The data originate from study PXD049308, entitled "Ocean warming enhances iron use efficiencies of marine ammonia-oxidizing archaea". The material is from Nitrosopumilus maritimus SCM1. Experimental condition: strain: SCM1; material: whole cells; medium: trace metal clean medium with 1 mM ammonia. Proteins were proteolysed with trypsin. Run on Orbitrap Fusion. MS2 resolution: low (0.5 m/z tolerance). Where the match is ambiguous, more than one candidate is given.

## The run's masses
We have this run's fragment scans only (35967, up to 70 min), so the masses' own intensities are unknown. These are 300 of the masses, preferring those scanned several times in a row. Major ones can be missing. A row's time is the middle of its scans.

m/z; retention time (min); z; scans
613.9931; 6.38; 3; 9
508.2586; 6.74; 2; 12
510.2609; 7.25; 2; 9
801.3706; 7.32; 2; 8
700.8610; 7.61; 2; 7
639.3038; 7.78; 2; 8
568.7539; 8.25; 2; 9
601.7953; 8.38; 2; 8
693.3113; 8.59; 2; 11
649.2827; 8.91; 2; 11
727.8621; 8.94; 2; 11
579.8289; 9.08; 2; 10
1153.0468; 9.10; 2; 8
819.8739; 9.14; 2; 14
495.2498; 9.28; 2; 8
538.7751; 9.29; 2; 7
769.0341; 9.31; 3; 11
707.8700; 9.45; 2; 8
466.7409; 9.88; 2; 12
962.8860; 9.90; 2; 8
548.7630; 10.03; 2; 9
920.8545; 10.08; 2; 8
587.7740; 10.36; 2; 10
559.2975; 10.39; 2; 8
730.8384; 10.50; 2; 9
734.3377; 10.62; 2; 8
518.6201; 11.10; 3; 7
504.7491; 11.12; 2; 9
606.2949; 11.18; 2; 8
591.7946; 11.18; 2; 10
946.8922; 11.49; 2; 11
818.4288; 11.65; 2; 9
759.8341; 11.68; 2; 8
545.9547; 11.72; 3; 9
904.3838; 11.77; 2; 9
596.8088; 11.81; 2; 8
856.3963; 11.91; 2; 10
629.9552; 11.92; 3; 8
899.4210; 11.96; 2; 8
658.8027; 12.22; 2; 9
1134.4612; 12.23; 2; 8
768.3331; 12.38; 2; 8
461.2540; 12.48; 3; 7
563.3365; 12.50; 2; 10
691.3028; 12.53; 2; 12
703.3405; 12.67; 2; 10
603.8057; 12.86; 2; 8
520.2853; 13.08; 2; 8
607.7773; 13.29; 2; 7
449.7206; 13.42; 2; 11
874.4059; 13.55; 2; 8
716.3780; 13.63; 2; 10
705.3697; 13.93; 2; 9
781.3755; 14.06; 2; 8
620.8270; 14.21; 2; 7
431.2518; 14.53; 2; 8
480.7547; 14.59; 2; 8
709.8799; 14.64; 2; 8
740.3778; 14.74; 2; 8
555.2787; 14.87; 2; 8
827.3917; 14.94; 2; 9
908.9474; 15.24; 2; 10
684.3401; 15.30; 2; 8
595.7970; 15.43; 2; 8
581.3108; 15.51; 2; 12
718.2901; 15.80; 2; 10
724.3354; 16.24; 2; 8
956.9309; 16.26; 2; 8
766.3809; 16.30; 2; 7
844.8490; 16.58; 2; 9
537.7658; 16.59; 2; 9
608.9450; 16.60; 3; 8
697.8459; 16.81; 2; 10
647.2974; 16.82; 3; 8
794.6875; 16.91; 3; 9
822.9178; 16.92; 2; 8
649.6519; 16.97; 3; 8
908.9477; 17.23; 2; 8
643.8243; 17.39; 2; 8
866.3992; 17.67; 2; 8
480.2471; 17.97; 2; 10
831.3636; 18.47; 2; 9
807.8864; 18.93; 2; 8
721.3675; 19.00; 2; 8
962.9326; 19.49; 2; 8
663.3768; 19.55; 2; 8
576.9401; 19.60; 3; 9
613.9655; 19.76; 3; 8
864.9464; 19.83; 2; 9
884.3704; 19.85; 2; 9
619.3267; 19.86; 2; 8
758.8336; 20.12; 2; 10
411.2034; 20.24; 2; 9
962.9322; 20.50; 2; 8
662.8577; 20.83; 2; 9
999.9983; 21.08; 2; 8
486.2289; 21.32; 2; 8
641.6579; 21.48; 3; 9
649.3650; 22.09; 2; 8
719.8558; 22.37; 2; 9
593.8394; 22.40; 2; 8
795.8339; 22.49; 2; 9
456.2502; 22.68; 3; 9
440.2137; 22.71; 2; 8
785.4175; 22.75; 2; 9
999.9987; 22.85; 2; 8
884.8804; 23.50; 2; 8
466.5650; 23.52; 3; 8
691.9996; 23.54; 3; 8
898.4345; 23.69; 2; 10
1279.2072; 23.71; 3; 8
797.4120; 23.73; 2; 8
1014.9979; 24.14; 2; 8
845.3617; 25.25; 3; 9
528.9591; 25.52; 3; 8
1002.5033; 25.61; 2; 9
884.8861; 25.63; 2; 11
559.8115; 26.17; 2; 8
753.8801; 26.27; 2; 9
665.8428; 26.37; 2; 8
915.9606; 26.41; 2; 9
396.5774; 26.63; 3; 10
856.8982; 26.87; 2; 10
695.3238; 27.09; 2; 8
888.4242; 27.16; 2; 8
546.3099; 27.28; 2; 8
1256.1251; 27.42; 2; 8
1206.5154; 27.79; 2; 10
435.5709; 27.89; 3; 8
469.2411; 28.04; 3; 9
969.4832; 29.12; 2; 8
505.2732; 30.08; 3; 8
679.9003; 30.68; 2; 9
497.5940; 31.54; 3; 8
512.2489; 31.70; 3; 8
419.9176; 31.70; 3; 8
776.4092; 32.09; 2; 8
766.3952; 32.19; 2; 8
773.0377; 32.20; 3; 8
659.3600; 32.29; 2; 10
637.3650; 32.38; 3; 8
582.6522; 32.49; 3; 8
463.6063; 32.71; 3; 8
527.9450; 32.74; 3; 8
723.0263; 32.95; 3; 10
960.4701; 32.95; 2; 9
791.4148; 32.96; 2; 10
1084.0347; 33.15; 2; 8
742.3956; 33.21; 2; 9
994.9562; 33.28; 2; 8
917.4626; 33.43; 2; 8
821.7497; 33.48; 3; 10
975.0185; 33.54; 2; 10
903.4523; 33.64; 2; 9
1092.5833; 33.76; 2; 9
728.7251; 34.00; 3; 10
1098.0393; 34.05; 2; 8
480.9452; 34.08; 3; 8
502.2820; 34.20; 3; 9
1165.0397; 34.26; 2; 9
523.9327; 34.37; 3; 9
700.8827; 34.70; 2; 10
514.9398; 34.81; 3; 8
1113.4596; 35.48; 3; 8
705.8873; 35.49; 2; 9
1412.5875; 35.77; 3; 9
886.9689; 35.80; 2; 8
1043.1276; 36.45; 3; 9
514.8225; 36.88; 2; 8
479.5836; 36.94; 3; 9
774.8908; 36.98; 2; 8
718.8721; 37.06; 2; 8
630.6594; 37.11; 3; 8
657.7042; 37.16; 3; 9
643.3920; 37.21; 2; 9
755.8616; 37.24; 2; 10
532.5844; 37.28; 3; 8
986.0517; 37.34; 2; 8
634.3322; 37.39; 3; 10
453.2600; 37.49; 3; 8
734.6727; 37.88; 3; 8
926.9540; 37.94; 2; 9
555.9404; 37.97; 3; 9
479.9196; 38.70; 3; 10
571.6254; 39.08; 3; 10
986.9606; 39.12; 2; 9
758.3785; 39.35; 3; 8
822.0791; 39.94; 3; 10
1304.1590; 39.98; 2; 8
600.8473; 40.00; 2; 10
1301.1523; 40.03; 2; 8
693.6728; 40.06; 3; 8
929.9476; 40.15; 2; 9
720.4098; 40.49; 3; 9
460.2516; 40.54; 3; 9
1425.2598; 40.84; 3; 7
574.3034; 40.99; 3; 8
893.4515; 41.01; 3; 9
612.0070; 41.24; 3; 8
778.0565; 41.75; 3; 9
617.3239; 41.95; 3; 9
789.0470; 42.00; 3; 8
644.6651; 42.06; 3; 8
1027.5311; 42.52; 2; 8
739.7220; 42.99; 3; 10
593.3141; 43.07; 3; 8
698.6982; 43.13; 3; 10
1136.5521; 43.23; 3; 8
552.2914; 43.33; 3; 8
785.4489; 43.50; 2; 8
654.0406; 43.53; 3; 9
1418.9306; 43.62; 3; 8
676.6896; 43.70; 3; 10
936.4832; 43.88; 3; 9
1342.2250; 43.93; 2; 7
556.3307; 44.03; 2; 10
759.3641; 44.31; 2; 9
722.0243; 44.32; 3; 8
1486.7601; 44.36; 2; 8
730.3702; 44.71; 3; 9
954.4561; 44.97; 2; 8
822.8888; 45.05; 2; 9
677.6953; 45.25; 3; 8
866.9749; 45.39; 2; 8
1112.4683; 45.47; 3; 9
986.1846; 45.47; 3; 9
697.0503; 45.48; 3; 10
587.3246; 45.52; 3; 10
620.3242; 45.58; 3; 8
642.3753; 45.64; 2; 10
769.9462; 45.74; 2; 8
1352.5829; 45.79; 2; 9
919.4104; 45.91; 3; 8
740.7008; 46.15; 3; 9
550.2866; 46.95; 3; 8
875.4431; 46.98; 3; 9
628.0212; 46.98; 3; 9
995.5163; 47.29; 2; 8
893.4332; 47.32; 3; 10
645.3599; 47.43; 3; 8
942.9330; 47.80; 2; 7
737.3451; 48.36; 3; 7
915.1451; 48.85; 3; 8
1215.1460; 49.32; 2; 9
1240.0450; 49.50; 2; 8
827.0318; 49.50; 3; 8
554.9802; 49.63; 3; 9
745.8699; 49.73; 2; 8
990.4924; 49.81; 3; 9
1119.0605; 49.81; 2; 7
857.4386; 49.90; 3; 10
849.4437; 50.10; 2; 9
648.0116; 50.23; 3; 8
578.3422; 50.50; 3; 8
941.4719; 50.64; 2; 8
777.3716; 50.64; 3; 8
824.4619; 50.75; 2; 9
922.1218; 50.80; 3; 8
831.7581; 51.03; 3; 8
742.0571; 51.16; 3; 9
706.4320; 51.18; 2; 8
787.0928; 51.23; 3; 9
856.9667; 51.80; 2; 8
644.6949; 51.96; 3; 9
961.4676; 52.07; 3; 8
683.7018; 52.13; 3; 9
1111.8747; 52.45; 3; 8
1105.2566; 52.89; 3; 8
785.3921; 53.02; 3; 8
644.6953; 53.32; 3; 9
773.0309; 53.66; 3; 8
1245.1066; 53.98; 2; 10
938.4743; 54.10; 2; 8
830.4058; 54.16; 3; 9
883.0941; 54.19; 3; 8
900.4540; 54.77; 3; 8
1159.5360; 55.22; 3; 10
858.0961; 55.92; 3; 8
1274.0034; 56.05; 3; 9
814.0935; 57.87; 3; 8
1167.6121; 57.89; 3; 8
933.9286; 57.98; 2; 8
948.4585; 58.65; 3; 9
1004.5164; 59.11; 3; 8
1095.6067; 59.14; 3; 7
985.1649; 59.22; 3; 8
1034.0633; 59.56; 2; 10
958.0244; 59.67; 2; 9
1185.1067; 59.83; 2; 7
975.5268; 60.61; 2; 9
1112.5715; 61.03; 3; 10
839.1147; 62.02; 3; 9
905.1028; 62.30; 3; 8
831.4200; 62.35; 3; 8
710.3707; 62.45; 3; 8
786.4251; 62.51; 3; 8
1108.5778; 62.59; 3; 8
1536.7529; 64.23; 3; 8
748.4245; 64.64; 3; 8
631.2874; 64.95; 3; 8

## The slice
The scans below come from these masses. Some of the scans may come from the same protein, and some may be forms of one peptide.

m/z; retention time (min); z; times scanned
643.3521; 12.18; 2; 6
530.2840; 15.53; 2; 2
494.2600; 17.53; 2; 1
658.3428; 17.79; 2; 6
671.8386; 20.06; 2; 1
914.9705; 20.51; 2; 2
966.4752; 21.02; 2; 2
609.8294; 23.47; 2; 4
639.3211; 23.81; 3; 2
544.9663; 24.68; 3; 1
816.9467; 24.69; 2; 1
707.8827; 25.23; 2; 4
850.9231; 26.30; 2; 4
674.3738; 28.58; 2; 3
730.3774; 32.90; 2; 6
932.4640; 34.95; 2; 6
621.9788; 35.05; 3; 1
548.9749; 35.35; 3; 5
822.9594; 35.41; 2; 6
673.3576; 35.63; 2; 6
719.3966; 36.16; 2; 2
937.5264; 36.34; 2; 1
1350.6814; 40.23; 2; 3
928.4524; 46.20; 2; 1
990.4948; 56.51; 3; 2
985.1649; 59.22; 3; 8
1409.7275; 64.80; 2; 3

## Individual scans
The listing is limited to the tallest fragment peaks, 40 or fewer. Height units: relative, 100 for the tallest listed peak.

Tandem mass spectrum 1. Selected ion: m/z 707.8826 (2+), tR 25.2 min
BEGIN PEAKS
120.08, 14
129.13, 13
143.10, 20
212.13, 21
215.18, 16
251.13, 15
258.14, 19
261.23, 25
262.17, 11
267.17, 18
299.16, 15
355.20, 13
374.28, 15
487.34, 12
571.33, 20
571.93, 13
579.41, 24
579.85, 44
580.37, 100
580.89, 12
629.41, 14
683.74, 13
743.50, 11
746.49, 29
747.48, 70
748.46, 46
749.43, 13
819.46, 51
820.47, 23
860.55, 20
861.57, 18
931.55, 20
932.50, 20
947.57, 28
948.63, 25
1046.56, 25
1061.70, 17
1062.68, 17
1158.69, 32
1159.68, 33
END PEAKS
Shortlist:
#1 AADPNSISATLLNK (confidence 90%)
From: Uncharacterized protein (Nmar_0999, A9A3G3)
Fragment annotation: y1-H2O 129.13, b2 143.10, b3 258.14, y2 261.23, b4 355.20, y3 374.28, y4 487.34, y5-NH3 571.33, y11(2+) 579.41, y7 746.49

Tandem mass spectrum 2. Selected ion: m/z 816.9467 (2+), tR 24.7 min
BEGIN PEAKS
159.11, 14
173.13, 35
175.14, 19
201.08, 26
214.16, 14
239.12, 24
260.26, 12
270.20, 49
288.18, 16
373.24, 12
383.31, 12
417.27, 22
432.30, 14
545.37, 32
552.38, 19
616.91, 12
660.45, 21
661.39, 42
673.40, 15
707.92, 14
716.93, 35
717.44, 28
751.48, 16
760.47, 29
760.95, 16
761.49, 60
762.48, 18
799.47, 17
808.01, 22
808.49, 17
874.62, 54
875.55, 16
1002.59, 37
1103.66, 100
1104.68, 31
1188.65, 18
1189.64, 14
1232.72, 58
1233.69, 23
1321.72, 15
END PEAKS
Shortlist:
#1 ISSLETQITDLKER (confidence 99%)
From: Uncharacterized protein (Nmar_0999, A9A3G3)
Fragment annotation: a2 173.13, y1 175.14, b2 201.08, a3 260.26, b3-H2O 270.20, b3 288.18, a4 373.24, b4-H2O 383.31, y3 432.30, y4 545.37, y9(2+) 552.38, y10(2+) 616.91, y5 660.45, y11(2+) 673.40, y12-H2O(2+) 707.92, y12(2+) 716.93, y13-H2O(2+) 751.48, y13(2+) 760.47, y6 761.49, y6 13C 762.48, prec-H2O(2+) 808.01, y7 874.62, y7 13C 875.55, y8 1002.59, y9 1103.66, y9 13C 1104.68, y10 1232.72, y10 13C 1233.69

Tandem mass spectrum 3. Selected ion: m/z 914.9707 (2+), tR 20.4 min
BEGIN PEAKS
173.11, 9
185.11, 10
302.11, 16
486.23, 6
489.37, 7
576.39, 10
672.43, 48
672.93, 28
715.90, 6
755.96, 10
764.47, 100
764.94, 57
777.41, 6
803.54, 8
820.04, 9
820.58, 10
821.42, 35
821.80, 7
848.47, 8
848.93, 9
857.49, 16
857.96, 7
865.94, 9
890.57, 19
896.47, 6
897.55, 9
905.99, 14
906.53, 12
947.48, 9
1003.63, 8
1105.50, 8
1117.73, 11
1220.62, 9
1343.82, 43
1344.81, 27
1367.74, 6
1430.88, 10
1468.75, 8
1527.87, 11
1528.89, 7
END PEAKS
Shortlist:
#1 DGEPSPENLSNISTLKK (confidence 99%)
From: Uncharacterized protein (Nmar_0999, A9A3G3)
Fragment annotation: b2 173.11, b3 302.11, b5 486.23, y4 489.37, y5 576.39, y12(2+) 672.43, y13(2+) 715.90, y14(2+) 764.47, y7 803.54, y15-H2O(2+) 820.04, y16-H2O(2+) 848.47, y16(2+) 857.49, y8 890.57, prec-H2O(2+) 905.99, y9 1003.63, y10 1117.73, y12 1343.82, y12 13C 1344.81, y13 1430.88, y14 1527.87, y14 13C 1528.89

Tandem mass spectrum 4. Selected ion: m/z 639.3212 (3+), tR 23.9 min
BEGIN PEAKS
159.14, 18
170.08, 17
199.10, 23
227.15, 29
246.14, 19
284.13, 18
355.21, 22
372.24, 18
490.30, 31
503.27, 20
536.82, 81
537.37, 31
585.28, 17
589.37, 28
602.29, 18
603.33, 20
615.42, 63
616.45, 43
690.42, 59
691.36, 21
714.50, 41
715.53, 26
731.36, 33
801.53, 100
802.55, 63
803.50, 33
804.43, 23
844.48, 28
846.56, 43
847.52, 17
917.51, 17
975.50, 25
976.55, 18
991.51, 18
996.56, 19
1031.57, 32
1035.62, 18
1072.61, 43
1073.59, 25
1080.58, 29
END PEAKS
Shortlist:
#1 MQDQVEIPEGVTVTQNK (confidence 99%)
From: Large ribosomal subunit protein uL6 (rpl6, A9A5H9)
Fragment annotation: y3-NH3 372.24, y4 490.30, b4 503.27, y10(2+) 536.82, b5-NH3 585.28, y5 589.37, b5 602.29, y6 690.42, y6 13C 691.36, b6 731.36, b7 844.48, y8 846.56, y8 13C 847.52, y9 975.50, y9 13C 976.55, y10 1072.61, y10 13C 1073.59

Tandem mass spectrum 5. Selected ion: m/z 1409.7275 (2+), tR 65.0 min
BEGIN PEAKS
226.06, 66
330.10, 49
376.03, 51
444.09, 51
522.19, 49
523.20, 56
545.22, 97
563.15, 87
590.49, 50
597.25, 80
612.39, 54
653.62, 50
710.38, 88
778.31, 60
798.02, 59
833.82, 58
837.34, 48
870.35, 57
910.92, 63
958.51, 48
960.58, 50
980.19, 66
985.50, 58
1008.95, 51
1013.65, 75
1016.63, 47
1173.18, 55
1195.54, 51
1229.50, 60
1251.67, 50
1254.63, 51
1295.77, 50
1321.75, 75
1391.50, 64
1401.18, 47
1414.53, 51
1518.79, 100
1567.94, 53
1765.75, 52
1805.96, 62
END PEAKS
Shortlist:
#1 GEDVLLTGEVWTDITQTAANIELTTK (confidence 60%)
From: Large ribosomal subunit protein uL6 (rpl6, A9A5H9), if the peptide is right
Fragment annotation: b7-H2O 710.38, y9 960.58, b10 1013.65, prec-H2O(2+) 1401.18, y14 1518.79, y16 1805.96

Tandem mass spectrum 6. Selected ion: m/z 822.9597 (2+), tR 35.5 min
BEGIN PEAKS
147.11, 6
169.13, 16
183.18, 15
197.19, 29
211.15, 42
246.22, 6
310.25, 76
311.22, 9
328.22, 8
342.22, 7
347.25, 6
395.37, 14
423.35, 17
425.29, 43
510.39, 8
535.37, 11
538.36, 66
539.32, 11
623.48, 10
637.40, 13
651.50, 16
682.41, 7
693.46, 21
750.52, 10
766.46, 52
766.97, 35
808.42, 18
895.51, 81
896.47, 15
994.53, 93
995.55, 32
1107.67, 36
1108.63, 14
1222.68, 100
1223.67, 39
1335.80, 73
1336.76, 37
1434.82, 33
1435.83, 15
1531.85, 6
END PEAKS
Shortlist:
#1 IPVIDIVSDSASTTVK (confidence 99%)
From: Uncharacterized protein (Nmar_0999, A9A3G3)
Fragment annotation: y1 147.11, a2 183.18, b2 211.15, y2 246.22, b3 310.25, y3 347.25, a4 395.37, b4 423.35, a5 510.39, y5 535.37, b5 538.36, b5 13C 539.32, a6 623.48, b6 651.50, y7 693.46, b7 750.52, y15(2+) 766.46, y8 808.42, y9 895.51, y9 13C 896.47, y10 994.53, y10 13C 995.55, y11 1107.67, y11 13C 1108.63, y12 1222.68, y12 13C 1223.67, y13 1335.80, y13 13C 1336.76, y14 1434.82, y14 13C 1435.83, y15 1531.85

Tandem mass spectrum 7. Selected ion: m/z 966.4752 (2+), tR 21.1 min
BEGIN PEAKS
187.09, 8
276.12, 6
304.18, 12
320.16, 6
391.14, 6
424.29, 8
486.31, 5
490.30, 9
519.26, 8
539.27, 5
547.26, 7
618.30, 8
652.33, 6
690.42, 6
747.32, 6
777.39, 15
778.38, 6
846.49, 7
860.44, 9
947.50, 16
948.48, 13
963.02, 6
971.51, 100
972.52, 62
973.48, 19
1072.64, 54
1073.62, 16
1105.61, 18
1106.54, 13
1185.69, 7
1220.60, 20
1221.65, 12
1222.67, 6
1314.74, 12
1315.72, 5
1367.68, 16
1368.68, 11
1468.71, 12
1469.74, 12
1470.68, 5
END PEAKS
Against scan 4, the neutral mass is about 15.99 Da heavier. Recurring here: scan 4's y4, y6, y8 and y10. Shifted by that mass: that scan's b4 to 519.26, b5 to 618.30, b6 to 747.32, b7 to 860.44.
Shortlist:
#1 M(+15.99)QDQVEIPEGVTVTQNK (confidence 99%)
From: Large ribosomal subunit protein uL6 (rpl6, A9A5H9)
Fragment annotation: b2 276.12, b3 391.14, y4 490.30, b4 519.26, b5 618.30, y6 690.42, b6 747.32, y8 846.49, b7 860.44, y10 1072.64, y10 13C 1073.62, y11 1185.69, y12 1314.74

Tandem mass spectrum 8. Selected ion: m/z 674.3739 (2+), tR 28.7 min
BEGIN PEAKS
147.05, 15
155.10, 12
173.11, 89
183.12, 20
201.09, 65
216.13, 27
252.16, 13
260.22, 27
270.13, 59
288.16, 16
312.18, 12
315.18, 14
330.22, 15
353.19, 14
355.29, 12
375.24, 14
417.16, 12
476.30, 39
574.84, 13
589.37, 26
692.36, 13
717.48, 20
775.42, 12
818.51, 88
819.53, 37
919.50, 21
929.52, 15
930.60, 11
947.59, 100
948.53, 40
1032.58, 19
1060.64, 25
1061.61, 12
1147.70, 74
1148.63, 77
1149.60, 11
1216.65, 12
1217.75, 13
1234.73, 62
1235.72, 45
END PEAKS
Against scan 2, this peptide measures about 285.15 Da lighter. Shared peaks include that scan's b2 and b3. Moved by the same mass: that scan's y3 to 147.05 (y1 here), y5 to 375.24 (y3 here), y6 to 476.30 (y4 here), y7 to 589.37 (y5 here), y8 to 717.48 (y6 here).
Shortlist:
#1 ISSLETQITDLK (confidence 99%)
From: Uncharacterized protein (Nmar_0999, A9A3G3)
Fragment annotation: y1 147.05, a2 173.11, b2-H2O 183.12, b2 201.09, y2 or a3 260.22, b3-H2O 270.13, b3 288.16, y3 375.24, y4 476.30, y5 589.37, y6 717.48, y7 818.51, y7 13C 819.53, y8-H2O 929.52, y8 947.59, y8 13C 948.53, y9 1060.64, y9 13C 1061.61, y10 1147.70, y11-H2O 1216.65, y11-NH3 1217.75, y11 1234.73, y11 13C 1235.72

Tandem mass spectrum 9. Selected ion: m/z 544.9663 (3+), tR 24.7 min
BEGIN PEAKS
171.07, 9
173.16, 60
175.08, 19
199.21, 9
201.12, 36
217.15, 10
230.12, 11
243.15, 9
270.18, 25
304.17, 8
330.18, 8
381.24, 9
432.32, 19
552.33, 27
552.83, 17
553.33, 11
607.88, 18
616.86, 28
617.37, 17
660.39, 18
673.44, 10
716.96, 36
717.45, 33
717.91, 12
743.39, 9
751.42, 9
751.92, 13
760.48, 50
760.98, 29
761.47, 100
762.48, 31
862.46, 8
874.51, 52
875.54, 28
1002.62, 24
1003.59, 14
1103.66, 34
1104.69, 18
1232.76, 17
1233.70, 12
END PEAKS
Same neutral mass as scan 2, in a different charge state and at about the same time. Shared peaks include scan 2's y8, y9, y9(2+), y10, y10(2+), y11(2+), y12(2+) and y13(2+).
Shortlist:
#1 ISSLETQITDLKER (confidence 99%)
From: Uncharacterized protein (Nmar_0999, A9A3G3)
Fragment annotation: a2 173.16, y1 175.08, b2 201.12, b3-H2O 270.18, y2 304.17, y6(2+) 381.24, y3 432.32, y9(2+) 552.33, y10-H2O(2+) 607.88, y10(2+) 616.86, y5 660.39, y11(2+) 673.44, y12(2+) 716.96, y6-H2O 743.39, y13-H2O(2+) 751.42, y13(2+) 760.48, y6 761.47, y6 13C 762.48, y7 874.51, y7 13C 875.54, y8 1002.62, y8 13C 1003.59, y9 1103.66, y9 13C 1104.69, y10 1232.76, y10 13C 1233.70

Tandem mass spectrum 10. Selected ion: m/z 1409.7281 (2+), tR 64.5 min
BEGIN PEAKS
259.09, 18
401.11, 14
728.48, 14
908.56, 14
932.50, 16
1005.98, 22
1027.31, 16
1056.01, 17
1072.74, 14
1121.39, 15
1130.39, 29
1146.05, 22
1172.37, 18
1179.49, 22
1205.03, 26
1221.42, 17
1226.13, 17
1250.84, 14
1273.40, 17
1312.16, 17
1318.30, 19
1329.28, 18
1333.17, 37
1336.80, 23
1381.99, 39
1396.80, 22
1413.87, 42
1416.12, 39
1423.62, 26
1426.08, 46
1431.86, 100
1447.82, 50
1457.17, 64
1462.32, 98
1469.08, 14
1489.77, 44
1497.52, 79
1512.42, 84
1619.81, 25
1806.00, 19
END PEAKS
Shortlist:
#1 GEDVLLTGEVWTDITQTAANIELTTK (confidence 60%)
From: Large ribosomal subunit protein uL6 (rpl6, A9A5H9), if the peptide is right
Fragment annotation: b4 401.11, b7 728.48, y15 1619.81, y16 1806.00

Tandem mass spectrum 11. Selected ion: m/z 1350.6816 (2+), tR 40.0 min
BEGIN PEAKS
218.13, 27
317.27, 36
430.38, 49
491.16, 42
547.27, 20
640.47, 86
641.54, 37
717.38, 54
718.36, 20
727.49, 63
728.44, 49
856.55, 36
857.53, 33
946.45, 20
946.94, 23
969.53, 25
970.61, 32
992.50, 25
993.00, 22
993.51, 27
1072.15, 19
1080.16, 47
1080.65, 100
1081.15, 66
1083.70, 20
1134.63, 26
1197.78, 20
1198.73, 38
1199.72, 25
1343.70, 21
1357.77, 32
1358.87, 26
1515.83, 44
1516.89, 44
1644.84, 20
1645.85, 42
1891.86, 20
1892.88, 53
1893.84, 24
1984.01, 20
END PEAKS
Shortlist:
#1 IISSSNDPNQESAC(+57.02)DLLESPILVAK (confidence 99%)
From: Acyl-CoA hydrolase (Nmar_0564, A9A247)
Fragment annotation: y2 218.13, y3 317.27, y4 430.38, y6 640.47, y6 13C 641.54, b7 717.38, b7 13C 718.36, y7 727.49, y8 856.55, y9 969.53, y18(2+) 992.50, y11 1197.78, b13 1343.70, y12 1357.77, y12 13C 1358.87, y14 1515.83, y14 13C 1516.89, y15 1644.84, y18 1984.01

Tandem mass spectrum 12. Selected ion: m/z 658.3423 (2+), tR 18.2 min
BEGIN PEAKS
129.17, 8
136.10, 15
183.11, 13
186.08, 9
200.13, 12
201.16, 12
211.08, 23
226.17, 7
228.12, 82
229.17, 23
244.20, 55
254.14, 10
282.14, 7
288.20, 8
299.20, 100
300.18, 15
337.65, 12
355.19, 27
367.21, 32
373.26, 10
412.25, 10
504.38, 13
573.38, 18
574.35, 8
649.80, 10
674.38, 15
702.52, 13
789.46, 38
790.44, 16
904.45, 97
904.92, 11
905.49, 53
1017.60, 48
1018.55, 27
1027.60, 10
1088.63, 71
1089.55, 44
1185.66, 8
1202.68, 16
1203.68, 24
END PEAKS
Shortlist:
#1 INALDSESIEPK (confidence 99%)
From: Uncharacterized protein (Nmar_0999, A9A3G3)
Fragment annotation: y1-H2O 129.17, a2 200.13, b2-NH3 211.08, y2-H2O 226.17, b2 228.12, y2 244.20, b3-NH3 282.14, b3 299.20, y3-H2O 355.19, y3 373.26, b4 412.25, y5 573.38, y5 13C 574.35, y6 702.52, y7 789.46, y7 13C 790.44, y8 904.45, y9 1017.60, y9 13C 1018.55, y10 1088.63, y10 13C 1089.55, y11-NH3 1185.66, y11 1202.68

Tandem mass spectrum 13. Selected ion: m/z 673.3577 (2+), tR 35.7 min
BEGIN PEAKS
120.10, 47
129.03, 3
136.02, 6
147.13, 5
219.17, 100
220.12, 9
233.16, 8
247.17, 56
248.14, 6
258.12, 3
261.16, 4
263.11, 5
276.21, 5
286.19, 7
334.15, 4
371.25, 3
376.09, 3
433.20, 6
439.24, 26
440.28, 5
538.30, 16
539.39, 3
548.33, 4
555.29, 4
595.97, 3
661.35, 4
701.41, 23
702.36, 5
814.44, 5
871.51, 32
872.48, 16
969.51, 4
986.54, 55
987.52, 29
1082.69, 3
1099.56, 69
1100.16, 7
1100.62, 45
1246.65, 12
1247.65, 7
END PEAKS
Shortlist:
#1 VFLDGIYVYEK (confidence 99%)
From: Large ribosomal subunit protein uL6 (rpl6, A9A5H9)
Fragment annotation: Imm-F 120.10, y1-H2O 129.03, Imm-Y 136.02, y1 147.13, a2 219.17, b2 247.17, y2-H2O 258.12, y2 276.21, y3 439.24, y3 13C 440.28, y4 538.30, y4 13C 539.39, y5 701.41, y5 13C 702.36, y6 814.44, y7 871.51, y7 13C 872.48, y8-NH3 969.51, y8 986.54, y8 13C 987.52, y9-NH3 1082.69, y9 1099.56, y10 1246.65, y10 13C 1247.65

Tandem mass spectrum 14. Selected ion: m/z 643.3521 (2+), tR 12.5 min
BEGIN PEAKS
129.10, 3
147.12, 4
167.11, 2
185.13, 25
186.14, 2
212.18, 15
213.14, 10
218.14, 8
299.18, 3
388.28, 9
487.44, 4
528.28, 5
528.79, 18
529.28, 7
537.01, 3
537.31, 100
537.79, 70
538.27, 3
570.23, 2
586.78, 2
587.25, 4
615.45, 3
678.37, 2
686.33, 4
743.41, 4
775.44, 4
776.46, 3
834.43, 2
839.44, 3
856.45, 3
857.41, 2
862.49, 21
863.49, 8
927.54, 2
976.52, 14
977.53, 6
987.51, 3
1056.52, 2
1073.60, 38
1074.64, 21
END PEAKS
Shortlist:
#1 IVPNSC(+57.02)QVGIAK (confidence 99%)
From: Uncharacterized protein (Nmar_0999, A9A3G3)
Fragment annotation: y1-H2O 129.10, y1 147.12, a2 185.13, b2 213.14, y2 218.14, y4 388.28, y5 487.44, y10-H2O(2+) 528.28, y10(2+) 537.31, y11(2+) 586.78, y6 615.45, y7 775.44, y8 862.49, y8 13C 863.49, a9 927.54, y9 976.52, y9 13C 977.53, y10-NH3 1056.52, y10 1073.60, y10 13C 1074.64

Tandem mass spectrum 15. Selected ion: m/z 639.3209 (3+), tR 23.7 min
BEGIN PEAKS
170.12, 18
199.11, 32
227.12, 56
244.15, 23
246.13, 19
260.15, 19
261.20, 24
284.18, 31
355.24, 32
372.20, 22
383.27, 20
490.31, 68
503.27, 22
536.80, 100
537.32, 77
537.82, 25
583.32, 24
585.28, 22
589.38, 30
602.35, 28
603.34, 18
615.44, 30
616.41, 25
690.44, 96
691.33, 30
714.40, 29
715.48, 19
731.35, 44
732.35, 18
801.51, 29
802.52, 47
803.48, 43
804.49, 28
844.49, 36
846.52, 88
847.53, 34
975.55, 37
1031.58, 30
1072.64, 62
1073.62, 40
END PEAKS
Same precursor as scan 4 and at about the same time. Recurring here: scan 4's b7, y4, y5, y6, y8, y9, y10 and y10(2+).
Shortlist:
#1 MQDQVEIPEGVTVTQNK (confidence 99%)
From: Large ribosomal subunit protein uL6 (rpl6, A9A5H9)
Fragment annotation: y2-NH3 244.15, y4(2+) 246.13, b2 260.15, y2 261.20, y3-NH3 372.20, y4 490.31, b4 503.27, y10(2+) 536.80, b5-NH3 585.28, y5 589.38, b5 602.35, y6 690.44, y6 13C 691.33, b6 731.35, b6 13C 732.35, b7 844.49, y8 846.52, y8 13C 847.53, y9 975.55, y10 1072.64, y10 13C 1073.62

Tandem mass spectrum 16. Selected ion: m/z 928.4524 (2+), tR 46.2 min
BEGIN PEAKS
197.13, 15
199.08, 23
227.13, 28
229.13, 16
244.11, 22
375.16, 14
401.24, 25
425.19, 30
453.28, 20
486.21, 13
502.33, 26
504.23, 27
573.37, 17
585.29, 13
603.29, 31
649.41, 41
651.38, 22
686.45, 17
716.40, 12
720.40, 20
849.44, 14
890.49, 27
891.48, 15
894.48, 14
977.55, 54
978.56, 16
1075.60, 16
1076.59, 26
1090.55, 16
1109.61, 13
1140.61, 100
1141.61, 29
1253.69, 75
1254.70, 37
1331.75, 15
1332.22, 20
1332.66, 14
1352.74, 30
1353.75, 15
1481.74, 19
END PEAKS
Shortlist:
#1 DAGMEVIYSGLFATPER (confidence 99%)
From: Cobalamin B12-binding domain protein (Nmar_0958, A9A2E3)
Fragment annotation: b3-NH3 227.13, b3 244.11, b4 375.16, y3 401.24, b5-H2O 486.21, y4 502.33, b5 504.23, y5 573.37, b6-H2O 585.29, b6 603.29, b7 716.40, y6 720.40, y8 890.49, y8 13C 891.48, y9 977.55, y9 13C 978.56, y10 1140.61, y10 13C 1141.61, y11 1253.69, y11 13C 1254.70, y12 1352.74, y12 13C 1353.75, y13 1481.74

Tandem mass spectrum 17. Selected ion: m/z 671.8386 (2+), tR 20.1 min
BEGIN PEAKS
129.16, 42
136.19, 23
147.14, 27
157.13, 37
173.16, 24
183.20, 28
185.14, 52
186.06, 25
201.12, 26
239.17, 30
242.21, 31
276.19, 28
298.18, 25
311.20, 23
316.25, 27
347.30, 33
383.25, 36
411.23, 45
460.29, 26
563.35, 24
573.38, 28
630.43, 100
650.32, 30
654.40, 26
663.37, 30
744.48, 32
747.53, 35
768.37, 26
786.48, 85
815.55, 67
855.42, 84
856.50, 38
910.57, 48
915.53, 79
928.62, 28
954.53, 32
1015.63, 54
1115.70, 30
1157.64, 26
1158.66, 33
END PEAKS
Shortlist:
#1 ANSC(+57.02)YTSSVIIK (confidence 90%)
From: Uncharacterized protein (Nmar_0999, A9A3G3)
Fragment annotation: y1-H2O 129.16, Imm-Y 136.19, y1 147.14, y2-H2O 242.21, y7 747.53, y8 910.57, y10 1157.64

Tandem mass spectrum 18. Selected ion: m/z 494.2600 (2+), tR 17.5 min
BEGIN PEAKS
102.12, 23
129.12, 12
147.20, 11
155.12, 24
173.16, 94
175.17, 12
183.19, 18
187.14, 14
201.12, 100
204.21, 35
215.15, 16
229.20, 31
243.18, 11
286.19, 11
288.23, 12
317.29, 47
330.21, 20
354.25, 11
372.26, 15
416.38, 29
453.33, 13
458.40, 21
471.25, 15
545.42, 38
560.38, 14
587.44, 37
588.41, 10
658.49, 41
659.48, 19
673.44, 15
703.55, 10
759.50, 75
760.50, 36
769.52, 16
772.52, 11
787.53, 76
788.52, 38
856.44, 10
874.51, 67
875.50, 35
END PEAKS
Shortlist:
#1 LDGDEGLLR (confidence 99%)
From: Acyl-CoA hydrolase (Nmar_0564, A9A247)
Fragment annotation: y1 175.17, a2 201.12, b2 229.20, b3 286.19, y2 288.23, y4 458.40, y5 587.44, y5 13C 588.41, y7 759.50, y7 13C 760.50, y8 874.51, y8 13C 875.50

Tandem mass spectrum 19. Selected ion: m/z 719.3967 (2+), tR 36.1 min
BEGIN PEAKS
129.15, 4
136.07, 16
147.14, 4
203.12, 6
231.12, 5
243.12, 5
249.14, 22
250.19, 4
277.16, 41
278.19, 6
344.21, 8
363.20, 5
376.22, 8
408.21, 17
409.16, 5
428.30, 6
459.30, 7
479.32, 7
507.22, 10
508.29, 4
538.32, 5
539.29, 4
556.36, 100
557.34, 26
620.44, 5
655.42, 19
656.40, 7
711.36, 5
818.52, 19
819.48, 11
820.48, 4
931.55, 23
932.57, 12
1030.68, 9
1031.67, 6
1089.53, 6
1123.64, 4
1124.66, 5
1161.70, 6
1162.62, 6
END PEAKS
Shortlist:
#1 YLMVLYVPPNTK (confidence 99%)
From: Uncharacterized protein (Nmar_0999, A9A3G3)
Fragment annotation: y1-H2O 129.15, y1 147.14, y2-NH3 231.12, a2 249.14, b2 277.16, y3-H2O 344.21, b3 408.21, b3 13C 409.16, y4 459.30, a4 479.32, b4 507.22, b4 13C 508.29, y5-H2O 538.32, y5 556.36, y5 13C 557.34, b5 620.44, y6 655.42, y6 13C 656.40, y7 818.52, y7 13C 819.48, y8 931.55, y8 13C 932.57, y9 1030.68, y9 13C 1031.67, y10 1161.70, y10 13C 1162.62

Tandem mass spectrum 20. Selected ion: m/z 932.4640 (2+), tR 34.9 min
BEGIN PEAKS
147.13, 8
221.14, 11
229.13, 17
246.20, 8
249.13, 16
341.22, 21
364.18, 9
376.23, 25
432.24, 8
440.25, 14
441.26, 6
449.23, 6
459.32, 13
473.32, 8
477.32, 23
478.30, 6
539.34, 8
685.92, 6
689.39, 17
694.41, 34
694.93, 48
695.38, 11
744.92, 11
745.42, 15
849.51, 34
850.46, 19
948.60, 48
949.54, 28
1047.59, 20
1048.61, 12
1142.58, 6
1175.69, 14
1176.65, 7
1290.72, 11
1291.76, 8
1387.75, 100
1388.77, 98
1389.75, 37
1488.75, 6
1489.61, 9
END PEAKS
Shortlist:
#1 LDFTPDQVVC(+57.02)SENLVK (confidence 99%)
From: Uncharacterized protein (Nmar_0999, A9A3G3)
Fragment annotation: y1 147.13, b2 229.13, y2 246.20, b3 376.23, a4 449.23, b4-H2O 459.32, y4 473.32, b4 477.32, b4 13C 478.30, b6 or y6 689.39, y12(2+) 694.41, y13(2+) 744.92, y7 849.51, y7 13C 850.46, y8 948.60, y8 13C 949.54, y9 1047.59, y9 13C 1048.61, y10 1175.69, y10 13C 1176.65, y11 1290.72, y11 13C 1291.76, y12 1387.75, y12 13C 1388.77

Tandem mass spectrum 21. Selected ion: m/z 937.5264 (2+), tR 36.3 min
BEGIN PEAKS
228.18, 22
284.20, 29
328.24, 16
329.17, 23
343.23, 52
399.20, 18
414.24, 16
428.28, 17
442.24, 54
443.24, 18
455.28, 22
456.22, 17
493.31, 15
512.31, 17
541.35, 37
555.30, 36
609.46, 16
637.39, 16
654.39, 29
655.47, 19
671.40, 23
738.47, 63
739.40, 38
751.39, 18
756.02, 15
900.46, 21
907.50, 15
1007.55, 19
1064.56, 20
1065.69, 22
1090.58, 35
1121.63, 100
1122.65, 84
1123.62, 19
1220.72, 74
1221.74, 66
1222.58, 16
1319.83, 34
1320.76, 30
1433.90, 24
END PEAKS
Shortlist:
#1 INDVLVVGGGVIPEIDHK (confidence 99%)
From: Cobalamin B12-binding domain protein (Nmar_0958, A9A2E3)
Fragment annotation: b2 228.18, y2 284.20, b3 343.23, y3 399.20, a4 414.24, b4 442.24, b4 13C 443.24, y4 512.31, b5 555.30, b6-NH3 637.39, b6 654.39, y6 738.47, y6 13C 739.40, b10-NH3 907.50, y9 1007.55, y10 1064.56, y11 1121.63, y11 13C 1122.65, y12 1220.72, y12 13C 1221.74, y13 1319.83, y13 13C 1320.76

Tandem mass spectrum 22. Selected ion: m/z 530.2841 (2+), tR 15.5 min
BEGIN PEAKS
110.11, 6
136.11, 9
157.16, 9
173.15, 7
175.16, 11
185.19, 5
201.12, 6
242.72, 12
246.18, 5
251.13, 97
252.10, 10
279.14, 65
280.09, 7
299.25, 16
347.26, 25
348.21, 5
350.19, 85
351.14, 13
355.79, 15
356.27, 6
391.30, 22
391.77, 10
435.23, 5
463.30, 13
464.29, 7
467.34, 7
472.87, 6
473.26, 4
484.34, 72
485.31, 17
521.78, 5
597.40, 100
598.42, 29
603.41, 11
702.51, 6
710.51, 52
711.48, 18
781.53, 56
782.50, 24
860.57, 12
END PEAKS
Shortlist:
#1 DYAILHTAR (confidence 99%)
From: Large ribosomal subunit protein uL6 (rpl6, A9A5H9)
Fragment annotation: Imm-H 110.11, Imm-Y 136.11, y1-H2O 157.16, y1 175.16, y4(2+) 242.72, y2 246.18, a2 251.13, b2 279.14, y5(2+) 299.25, y3 347.26, b3 350.19, b3 13C 351.14, y6(2+) 355.79, y7(2+) 391.30, a4 435.23, b4 463.30, y4-NH3 467.34, y8(2+) 472.87, y4 484.34, y4 13C 485.31, y5 597.40, y5 13C 598.42, y6 710.51, y6 13C 711.48, y7 781.53, y7 13C 782.50

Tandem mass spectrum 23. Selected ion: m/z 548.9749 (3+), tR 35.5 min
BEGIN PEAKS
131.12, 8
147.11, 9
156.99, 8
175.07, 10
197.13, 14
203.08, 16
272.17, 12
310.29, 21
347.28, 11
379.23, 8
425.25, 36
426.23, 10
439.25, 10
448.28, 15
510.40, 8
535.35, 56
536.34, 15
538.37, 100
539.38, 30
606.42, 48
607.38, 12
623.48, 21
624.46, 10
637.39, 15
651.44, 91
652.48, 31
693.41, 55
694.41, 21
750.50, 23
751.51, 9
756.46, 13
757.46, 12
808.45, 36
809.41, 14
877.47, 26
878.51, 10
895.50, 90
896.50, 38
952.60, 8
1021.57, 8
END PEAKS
Same neutral mass as scan 6, at another charge and at about the same time. Shared peaks include that scan's b6, b7, y1, y3, y5, y7, y8 and y9.
Shortlist:
#1 IPVIDIVSDSASTTVK (confidence 99%)
From: Uncharacterized protein (Nmar_0999, A9A3G3)
Fragment annotation: y1 147.11, b3 310.29, y3 347.28, y9-H2O(2+) 439.25, y4 448.28, a5 510.40, y5 535.35, y5 13C 536.34, b5 538.37, b5 13C 539.38, y6 606.42, y6 13C 607.38, a6 623.48, b6 651.44, b6 13C 652.48, y7 693.41, y7 13C 694.41, b7 750.50, b7 13C 751.51, y8 808.45, y8 13C 809.41, y9-H2O 877.47, y9-H2O 13C 878.51, y9 895.50, y9 13C 896.50, b9 952.60, b10-H2O 1021.57

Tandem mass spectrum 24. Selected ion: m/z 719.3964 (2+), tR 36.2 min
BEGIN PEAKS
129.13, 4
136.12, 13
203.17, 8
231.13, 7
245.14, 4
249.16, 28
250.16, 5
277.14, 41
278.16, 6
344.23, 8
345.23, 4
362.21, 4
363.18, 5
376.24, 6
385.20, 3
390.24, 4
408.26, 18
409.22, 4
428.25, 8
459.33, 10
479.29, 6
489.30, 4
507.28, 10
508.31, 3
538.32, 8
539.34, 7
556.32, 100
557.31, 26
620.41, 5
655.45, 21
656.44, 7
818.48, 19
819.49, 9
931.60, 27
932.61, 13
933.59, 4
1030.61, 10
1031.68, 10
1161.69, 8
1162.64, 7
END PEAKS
The same precursor as scan 19 and at about the same time. Recurring here: that scan's b5, y4, y5, y6, y7, y8, y9 and y10.
Shortlist:
#1 YLMVLYVPPNTK (confidence 99%)
From: Uncharacterized protein (Nmar_0999, A9A3G3)
Fragment annotation: y1-H2O 129.13, y2-NH3 231.13, a2 249.16, b2 277.14, y3-H2O 344.23, y3 362.21, b3-H2O 390.24, b3 408.26, b3 13C 409.22, y4 459.33, a4 479.29, b4-H2O 489.30, b4 507.28, b4 13C 508.31, y5-H2O 538.32, y5 556.32, y5 13C 557.31, b5 620.41, y6 655.45, y6 13C 656.44, y7 818.48, y7 13C 819.49, y8 931.60, y8 13C 932.61, y9 1030.61, y10 1161.69

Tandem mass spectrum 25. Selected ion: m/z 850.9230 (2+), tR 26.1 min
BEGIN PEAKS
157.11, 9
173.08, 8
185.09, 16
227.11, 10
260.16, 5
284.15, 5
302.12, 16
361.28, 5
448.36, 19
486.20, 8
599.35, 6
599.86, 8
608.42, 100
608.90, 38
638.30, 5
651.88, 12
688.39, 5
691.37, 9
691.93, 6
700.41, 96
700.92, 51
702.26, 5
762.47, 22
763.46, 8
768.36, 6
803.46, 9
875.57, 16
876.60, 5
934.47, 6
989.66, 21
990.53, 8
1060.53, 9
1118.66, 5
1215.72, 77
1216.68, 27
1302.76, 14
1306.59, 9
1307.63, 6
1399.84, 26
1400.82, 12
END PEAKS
Against scan 3, this peptide measures about 128.10 Da lighter. The peaks in common include scan 3's b2, b3 and b5. Moved by the same mass: scan 3's y4 to 361.28 (y3 here), y5 to 448.36 (y4 here), y8 to 762.47 (y7 here), y9 to 875.57 (y8 here), y10 to 989.66 (y9 here).
Shortlist:
#1 DGEPSPENLSNISTLK (confidence 99%)
From: Uncharacterized protein (Nmar_0999, A9A3G3)
Fragment annotation: b2 173.08, y2 260.16, b3-H2O 284.15, b3 302.12, y3 361.28, y4 448.36, b5 486.20, y11-H2O(2+) 599.35, y11(2+) 608.42, y12(2+) 651.88, y13-H2O(2+) 691.37, y13(2+) 700.41, y7 762.47, y7 13C 763.46, y8 875.57, y8 13C 876.60, y9 989.66, y9 13C 990.53, y10 1118.66, y11 1215.72, y11 13C 1216.68, y12 1302.76, y13 1399.84, y13 13C 1400.82

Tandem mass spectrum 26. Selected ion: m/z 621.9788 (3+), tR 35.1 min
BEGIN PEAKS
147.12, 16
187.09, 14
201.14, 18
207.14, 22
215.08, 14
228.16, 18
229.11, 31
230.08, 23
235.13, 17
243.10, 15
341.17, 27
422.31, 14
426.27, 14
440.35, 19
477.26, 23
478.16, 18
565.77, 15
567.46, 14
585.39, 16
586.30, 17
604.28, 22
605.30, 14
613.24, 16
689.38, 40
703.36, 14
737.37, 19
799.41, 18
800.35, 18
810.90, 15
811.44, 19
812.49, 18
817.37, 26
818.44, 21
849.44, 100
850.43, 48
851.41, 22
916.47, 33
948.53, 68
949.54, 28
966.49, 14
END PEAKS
The same neutral mass as scan 20, in a different charge state and at about the same time. Shared peaks include scan 20's b2, b4, y1, y7 and y8.
Shortlist:
#1 LDFTPDQVVC(+57.02)SENLVK (confidence 90%)
From: Uncharacterized protein (Nmar_0999, A9A3G3)
Fragment annotation: y1 147.12, a2 201.14, y2-H2O 228.16, b2 229.11, b4 477.26, y5-NH3 585.39, y6 or b6 689.38, b7-H2O 799.41, b7-NH3 800.35, b7 817.37, y7 849.44, y7 13C 850.43, b8 916.47, y8 948.53, y8 13C 949.54

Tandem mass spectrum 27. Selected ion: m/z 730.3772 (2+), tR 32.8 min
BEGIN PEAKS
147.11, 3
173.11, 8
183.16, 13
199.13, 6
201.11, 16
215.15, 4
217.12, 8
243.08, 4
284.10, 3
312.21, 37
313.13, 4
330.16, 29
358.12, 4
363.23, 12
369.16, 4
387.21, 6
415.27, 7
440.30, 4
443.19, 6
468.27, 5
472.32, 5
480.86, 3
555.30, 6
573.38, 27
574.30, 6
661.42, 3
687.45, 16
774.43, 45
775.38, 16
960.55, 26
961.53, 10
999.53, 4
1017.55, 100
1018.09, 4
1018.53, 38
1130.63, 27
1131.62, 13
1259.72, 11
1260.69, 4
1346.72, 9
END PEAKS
Shortlist:
#1 LSELGWSNPLSEK (confidence 99%)
From: Uncharacterized protein (Nmar_0999, A9A3G3)
Fragment annotation: y1 147.11, a2 173.11, b2-H2O 183.16, b2 201.11, b3-H2O 312.21, b3 330.16, y3 363.23, a4 415.27, b4 443.19, a5 472.32, y8(2+) 480.86, y5-H2O 555.30, y5 573.38, y5 13C 574.30, y6 687.45, y7 774.43, y7 13C 775.38, y8 960.55, y8 13C 961.53, y9-H2O 999.53, y9 1017.55, y10 1130.63, y10 13C 1131.62, y11 1259.72, y11 13C 1260.69, y12 1346.72

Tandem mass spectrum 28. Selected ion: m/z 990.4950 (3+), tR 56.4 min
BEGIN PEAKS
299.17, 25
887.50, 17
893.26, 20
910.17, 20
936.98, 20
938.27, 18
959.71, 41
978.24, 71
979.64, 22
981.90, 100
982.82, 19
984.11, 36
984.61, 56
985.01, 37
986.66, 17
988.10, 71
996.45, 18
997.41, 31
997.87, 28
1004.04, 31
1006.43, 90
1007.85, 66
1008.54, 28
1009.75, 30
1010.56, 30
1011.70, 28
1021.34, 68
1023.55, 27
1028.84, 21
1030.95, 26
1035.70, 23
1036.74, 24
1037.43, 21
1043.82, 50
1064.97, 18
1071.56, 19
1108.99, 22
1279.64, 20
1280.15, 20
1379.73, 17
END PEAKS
Shortlist:
#1 VAQIAEDEDVDAIAM(+15.99)SLLNGAHGTLFPR (confidence 60%)
From: Cobalamin B12-binding domain protein (Nmar_0958, A9A2E3), if the peptide is right
Fragment annotation: b3 299.17, y17(2+) 893.26, prec-H2O(3+) 984.61, b19(2+) 1007.85, b20(2+) 1036.74, y24(2+) 1279.64

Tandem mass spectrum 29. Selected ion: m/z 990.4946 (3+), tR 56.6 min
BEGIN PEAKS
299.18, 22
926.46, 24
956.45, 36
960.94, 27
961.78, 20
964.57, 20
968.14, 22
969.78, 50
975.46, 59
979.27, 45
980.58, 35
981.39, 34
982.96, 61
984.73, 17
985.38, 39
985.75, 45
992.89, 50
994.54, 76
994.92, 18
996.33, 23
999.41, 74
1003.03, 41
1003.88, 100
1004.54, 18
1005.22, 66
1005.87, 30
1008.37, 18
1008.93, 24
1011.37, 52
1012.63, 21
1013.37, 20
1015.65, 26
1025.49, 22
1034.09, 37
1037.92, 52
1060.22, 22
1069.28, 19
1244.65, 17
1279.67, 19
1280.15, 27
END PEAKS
Shortlist:
#1 VAQIAEDEDVDAIAM(+15.99)SLLNGAHGTLFPR (confidence 60%)
From: Cobalamin B12-binding domain protein (Nmar_0958, A9A2E3), if the peptide is right
Fragment annotation: b3 299.18, prec-H2O(3+) 984.73, b19(2+) 1008.37, y24(2+) 1279.67

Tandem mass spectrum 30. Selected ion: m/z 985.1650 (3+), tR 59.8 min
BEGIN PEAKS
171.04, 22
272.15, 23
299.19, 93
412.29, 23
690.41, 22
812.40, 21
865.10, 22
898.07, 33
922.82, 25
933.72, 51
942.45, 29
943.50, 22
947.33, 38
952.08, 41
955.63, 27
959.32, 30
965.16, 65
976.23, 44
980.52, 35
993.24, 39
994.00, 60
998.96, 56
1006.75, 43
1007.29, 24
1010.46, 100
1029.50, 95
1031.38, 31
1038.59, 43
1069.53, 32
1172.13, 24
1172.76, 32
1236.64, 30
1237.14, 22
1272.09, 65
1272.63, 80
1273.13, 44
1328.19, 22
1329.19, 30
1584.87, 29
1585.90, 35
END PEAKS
Shortlist:
#1 VAQIAEDEDVDAIAMSLLNGAHGTLFPR (confidence 90%)
From: Cobalamin B12-binding domain protein (Nmar_0958, A9A2E3)
Fragment annotation: b2 171.04, y2 272.15, b3 299.19, b4 412.29, y6 690.41, y26-H2O(3+) or y26-NH3(3+) 922.82, y18(2+) 942.45, y27(3+) 952.08, y9 955.63, y10 1069.53, y24(2+) 1272.09, y25(2+) 1328.19, y15 1584.87, y15 13C 1585.90

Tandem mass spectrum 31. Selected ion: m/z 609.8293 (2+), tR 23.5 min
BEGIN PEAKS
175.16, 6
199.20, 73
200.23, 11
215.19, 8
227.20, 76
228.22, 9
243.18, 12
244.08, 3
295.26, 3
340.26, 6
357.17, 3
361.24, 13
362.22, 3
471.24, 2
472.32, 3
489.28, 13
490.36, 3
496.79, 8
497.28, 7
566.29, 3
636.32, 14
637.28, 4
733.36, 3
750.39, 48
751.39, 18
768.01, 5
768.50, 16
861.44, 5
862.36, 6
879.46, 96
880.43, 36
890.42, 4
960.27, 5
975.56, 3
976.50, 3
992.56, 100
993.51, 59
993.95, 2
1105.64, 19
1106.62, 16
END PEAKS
Shortlist:
#1 ILIENFQGER (confidence 99%)
From: Large ribosomal subunit protein uL6 (rpl6, A9A5H9)
Fragment annotation: y1 175.16, a2 199.20, b2 227.20, b3 340.26, y3 361.24, y3 13C 362.22, y4-H2O 471.24, y4-NH3 472.32, y4 489.28, y4 13C 490.36, y8(2+) 496.79, b5-NH3 566.29, y5 636.32, y5 13C 637.28, y6-NH3 733.36, y6 750.39, y6 13C 751.39, y7-H2O 861.44, y7-NH3 862.36, y7 879.46, y7 13C 880.43, y8-NH3 975.56, y8 992.56, y8 13C 993.51, y9 1105.64, y9 13C 1106.62

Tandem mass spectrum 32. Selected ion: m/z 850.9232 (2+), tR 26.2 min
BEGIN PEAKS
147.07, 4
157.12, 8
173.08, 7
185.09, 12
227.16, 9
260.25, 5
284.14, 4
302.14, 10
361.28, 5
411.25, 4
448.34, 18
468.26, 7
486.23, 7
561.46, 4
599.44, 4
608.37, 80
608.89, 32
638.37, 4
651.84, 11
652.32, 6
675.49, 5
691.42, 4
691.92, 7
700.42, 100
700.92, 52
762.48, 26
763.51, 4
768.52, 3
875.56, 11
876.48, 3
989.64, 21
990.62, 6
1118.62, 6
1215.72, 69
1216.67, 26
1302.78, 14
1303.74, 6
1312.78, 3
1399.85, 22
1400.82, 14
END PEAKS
Same precursor as scan 25 and at about the same time. The peaks in common include that scan's y9, y10, y11, y11(2+), y12, y12(2+), y13 and y13(2+).
Shortlist:
#1 DGEPSPENLSNISTLK (confidence 99%)
From: Uncharacterized protein (Nmar_0999, A9A3G3)
Fragment annotation: y1 147.07, b2 173.08, y2 260.25, b3-H2O 284.14, b3 302.14, y3 361.28, y4 448.34, b5-H2O 468.26, b5 486.23, y5 561.46, y11-H2O(2+) 599.44, y11(2+) 608.37, y12(2+) 651.84, y6 675.49, y13-H2O(2+) 691.42, y13(2+) 700.42, y7 762.48, y7 13C 763.51, y8 875.56, y8 13C 876.48, y9 989.64, y9 13C 990.62, y10 1118.62, y11 1215.72, y11 13C 1216.67, y12 1302.78, y12 13C 1303.74, y13 1399.85, y13 13C 1400.82

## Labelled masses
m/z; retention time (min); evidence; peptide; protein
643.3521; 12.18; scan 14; IVPNSC(+57.02)QVGIAK; Uncharacterized protein (A9A3G3)
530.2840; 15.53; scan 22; DYAILHTAR; rpl6
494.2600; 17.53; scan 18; LDGDEGLLR; Acyl-CoA hydrolase (A9A247)
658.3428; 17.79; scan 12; INALDSESIEPK; Uncharacterized protein (A9A3G3)
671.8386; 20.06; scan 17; ANSC(+57.02)YTSSVIIK; Uncharacterized protein (A9A3G3)
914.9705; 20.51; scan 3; DGEPSPENLSNISTLKK; Uncharacterized protein (A9A3G3)
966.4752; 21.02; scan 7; M(+15.99)QDQVEIPEGVTVTQNK; rpl6
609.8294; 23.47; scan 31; ILIENFQGER; rpl6
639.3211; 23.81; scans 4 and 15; MQDQVEIPEGVTVTQNK; rpl6
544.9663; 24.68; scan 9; ISSLETQITDLKER; Uncharacterized protein (A9A3G3)
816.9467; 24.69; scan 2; ISSLETQITDLKER; Uncharacterized protein (A9A3G3)
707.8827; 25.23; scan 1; AADPNSISATLLNK; Uncharacterized protein (A9A3G3)
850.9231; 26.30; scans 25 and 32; DGEPSPENLSNISTLK; Uncharacterized protein (A9A3G3)
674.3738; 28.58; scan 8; ISSLETQITDLK; Uncharacterized protein (A9A3G3)
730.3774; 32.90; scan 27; LSELGWSNPLSEK; Uncharacterized protein (A9A3G3)
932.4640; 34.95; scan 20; LDFTPDQVVC(+57.02)SENLVK; Uncharacterized protein (A9A3G3)
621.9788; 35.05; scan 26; LDFTPDQVVC(+57.02)SENLVK; Uncharacterized protein (A9A3G3)
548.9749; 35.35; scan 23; IPVIDIVSDSASTTVK; Uncharacterized protein (A9A3G3)
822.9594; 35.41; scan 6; IPVIDIVSDSASTTVK; Uncharacterized protein (A9A3G3)
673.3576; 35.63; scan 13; VFLDGIYVYEK; rpl6
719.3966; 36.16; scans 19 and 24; YLMVLYVPPNTK; Uncharacterized protein (A9A3G3)
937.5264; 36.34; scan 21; INDVLVVGGGVIPEIDHK; Cobalamin B12-binding domain protein (A9A2E3)
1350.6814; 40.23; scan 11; IISSSNDPNQESAC(+57.02)DLLESPILVAK; Acyl-CoA hydrolase (A9A247)
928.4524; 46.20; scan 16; DAGMEVIYSGLFATPER; Cobalamin B12-binding domain protein (A9A2E3)
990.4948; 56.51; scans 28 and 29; VAQIAEDEDVDAIAM(+15.99)SLLNGAHGTLFPR (uncertain); Cobalamin B12-binding domain protein (A9A2E3), if the peptide is right
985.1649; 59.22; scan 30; VAQIAEDEDVDAIAMSLLNGAHGTLFPR; Cobalamin B12-binding domain protein (A9A2E3)
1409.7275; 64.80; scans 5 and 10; GEDVLLTGEVWTDITQTAANIELTTK (uncertain); rpl6, if the peptide is right

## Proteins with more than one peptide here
- Scans 1, 2, 3, 6, 8, 9, 12, 14, 17, 19, 20, 23, 24, 25, 26, 27 and 32: 12 peptides of Uncharacterized protein (Nmar_0999, A9A3G3). These scans cover residues 5-20, 40-52, 132-157, 164-177, 188-204, 216-227, 284-299 and 304-327 of its 403 residues.
- Scans 4, 7, 13, 15, 22 and 31: 4 peptides of Large ribosomal subunit protein uL6 (rpl6, A9A5H9). These scans cover residues 9-25, 66-74, 110-119 and 169-179 of its 185 residues. Scans 5 and 10 may belong here too.
- Scans 11 and 18: 2 peptides of Acyl-CoA hydrolase (Nmar_0564, A9A247). These scans cover residues 45-53 and 93-117 of its 137 residues.
- Scans 16, 21 and 30: 3 peptides of Cobalamin B12-binding domain protein (Nmar_0958, A9A2E3). These scans cover residues 35-79 and 89-106 of its 140 residues. Scans 28 and 29 may belong here too.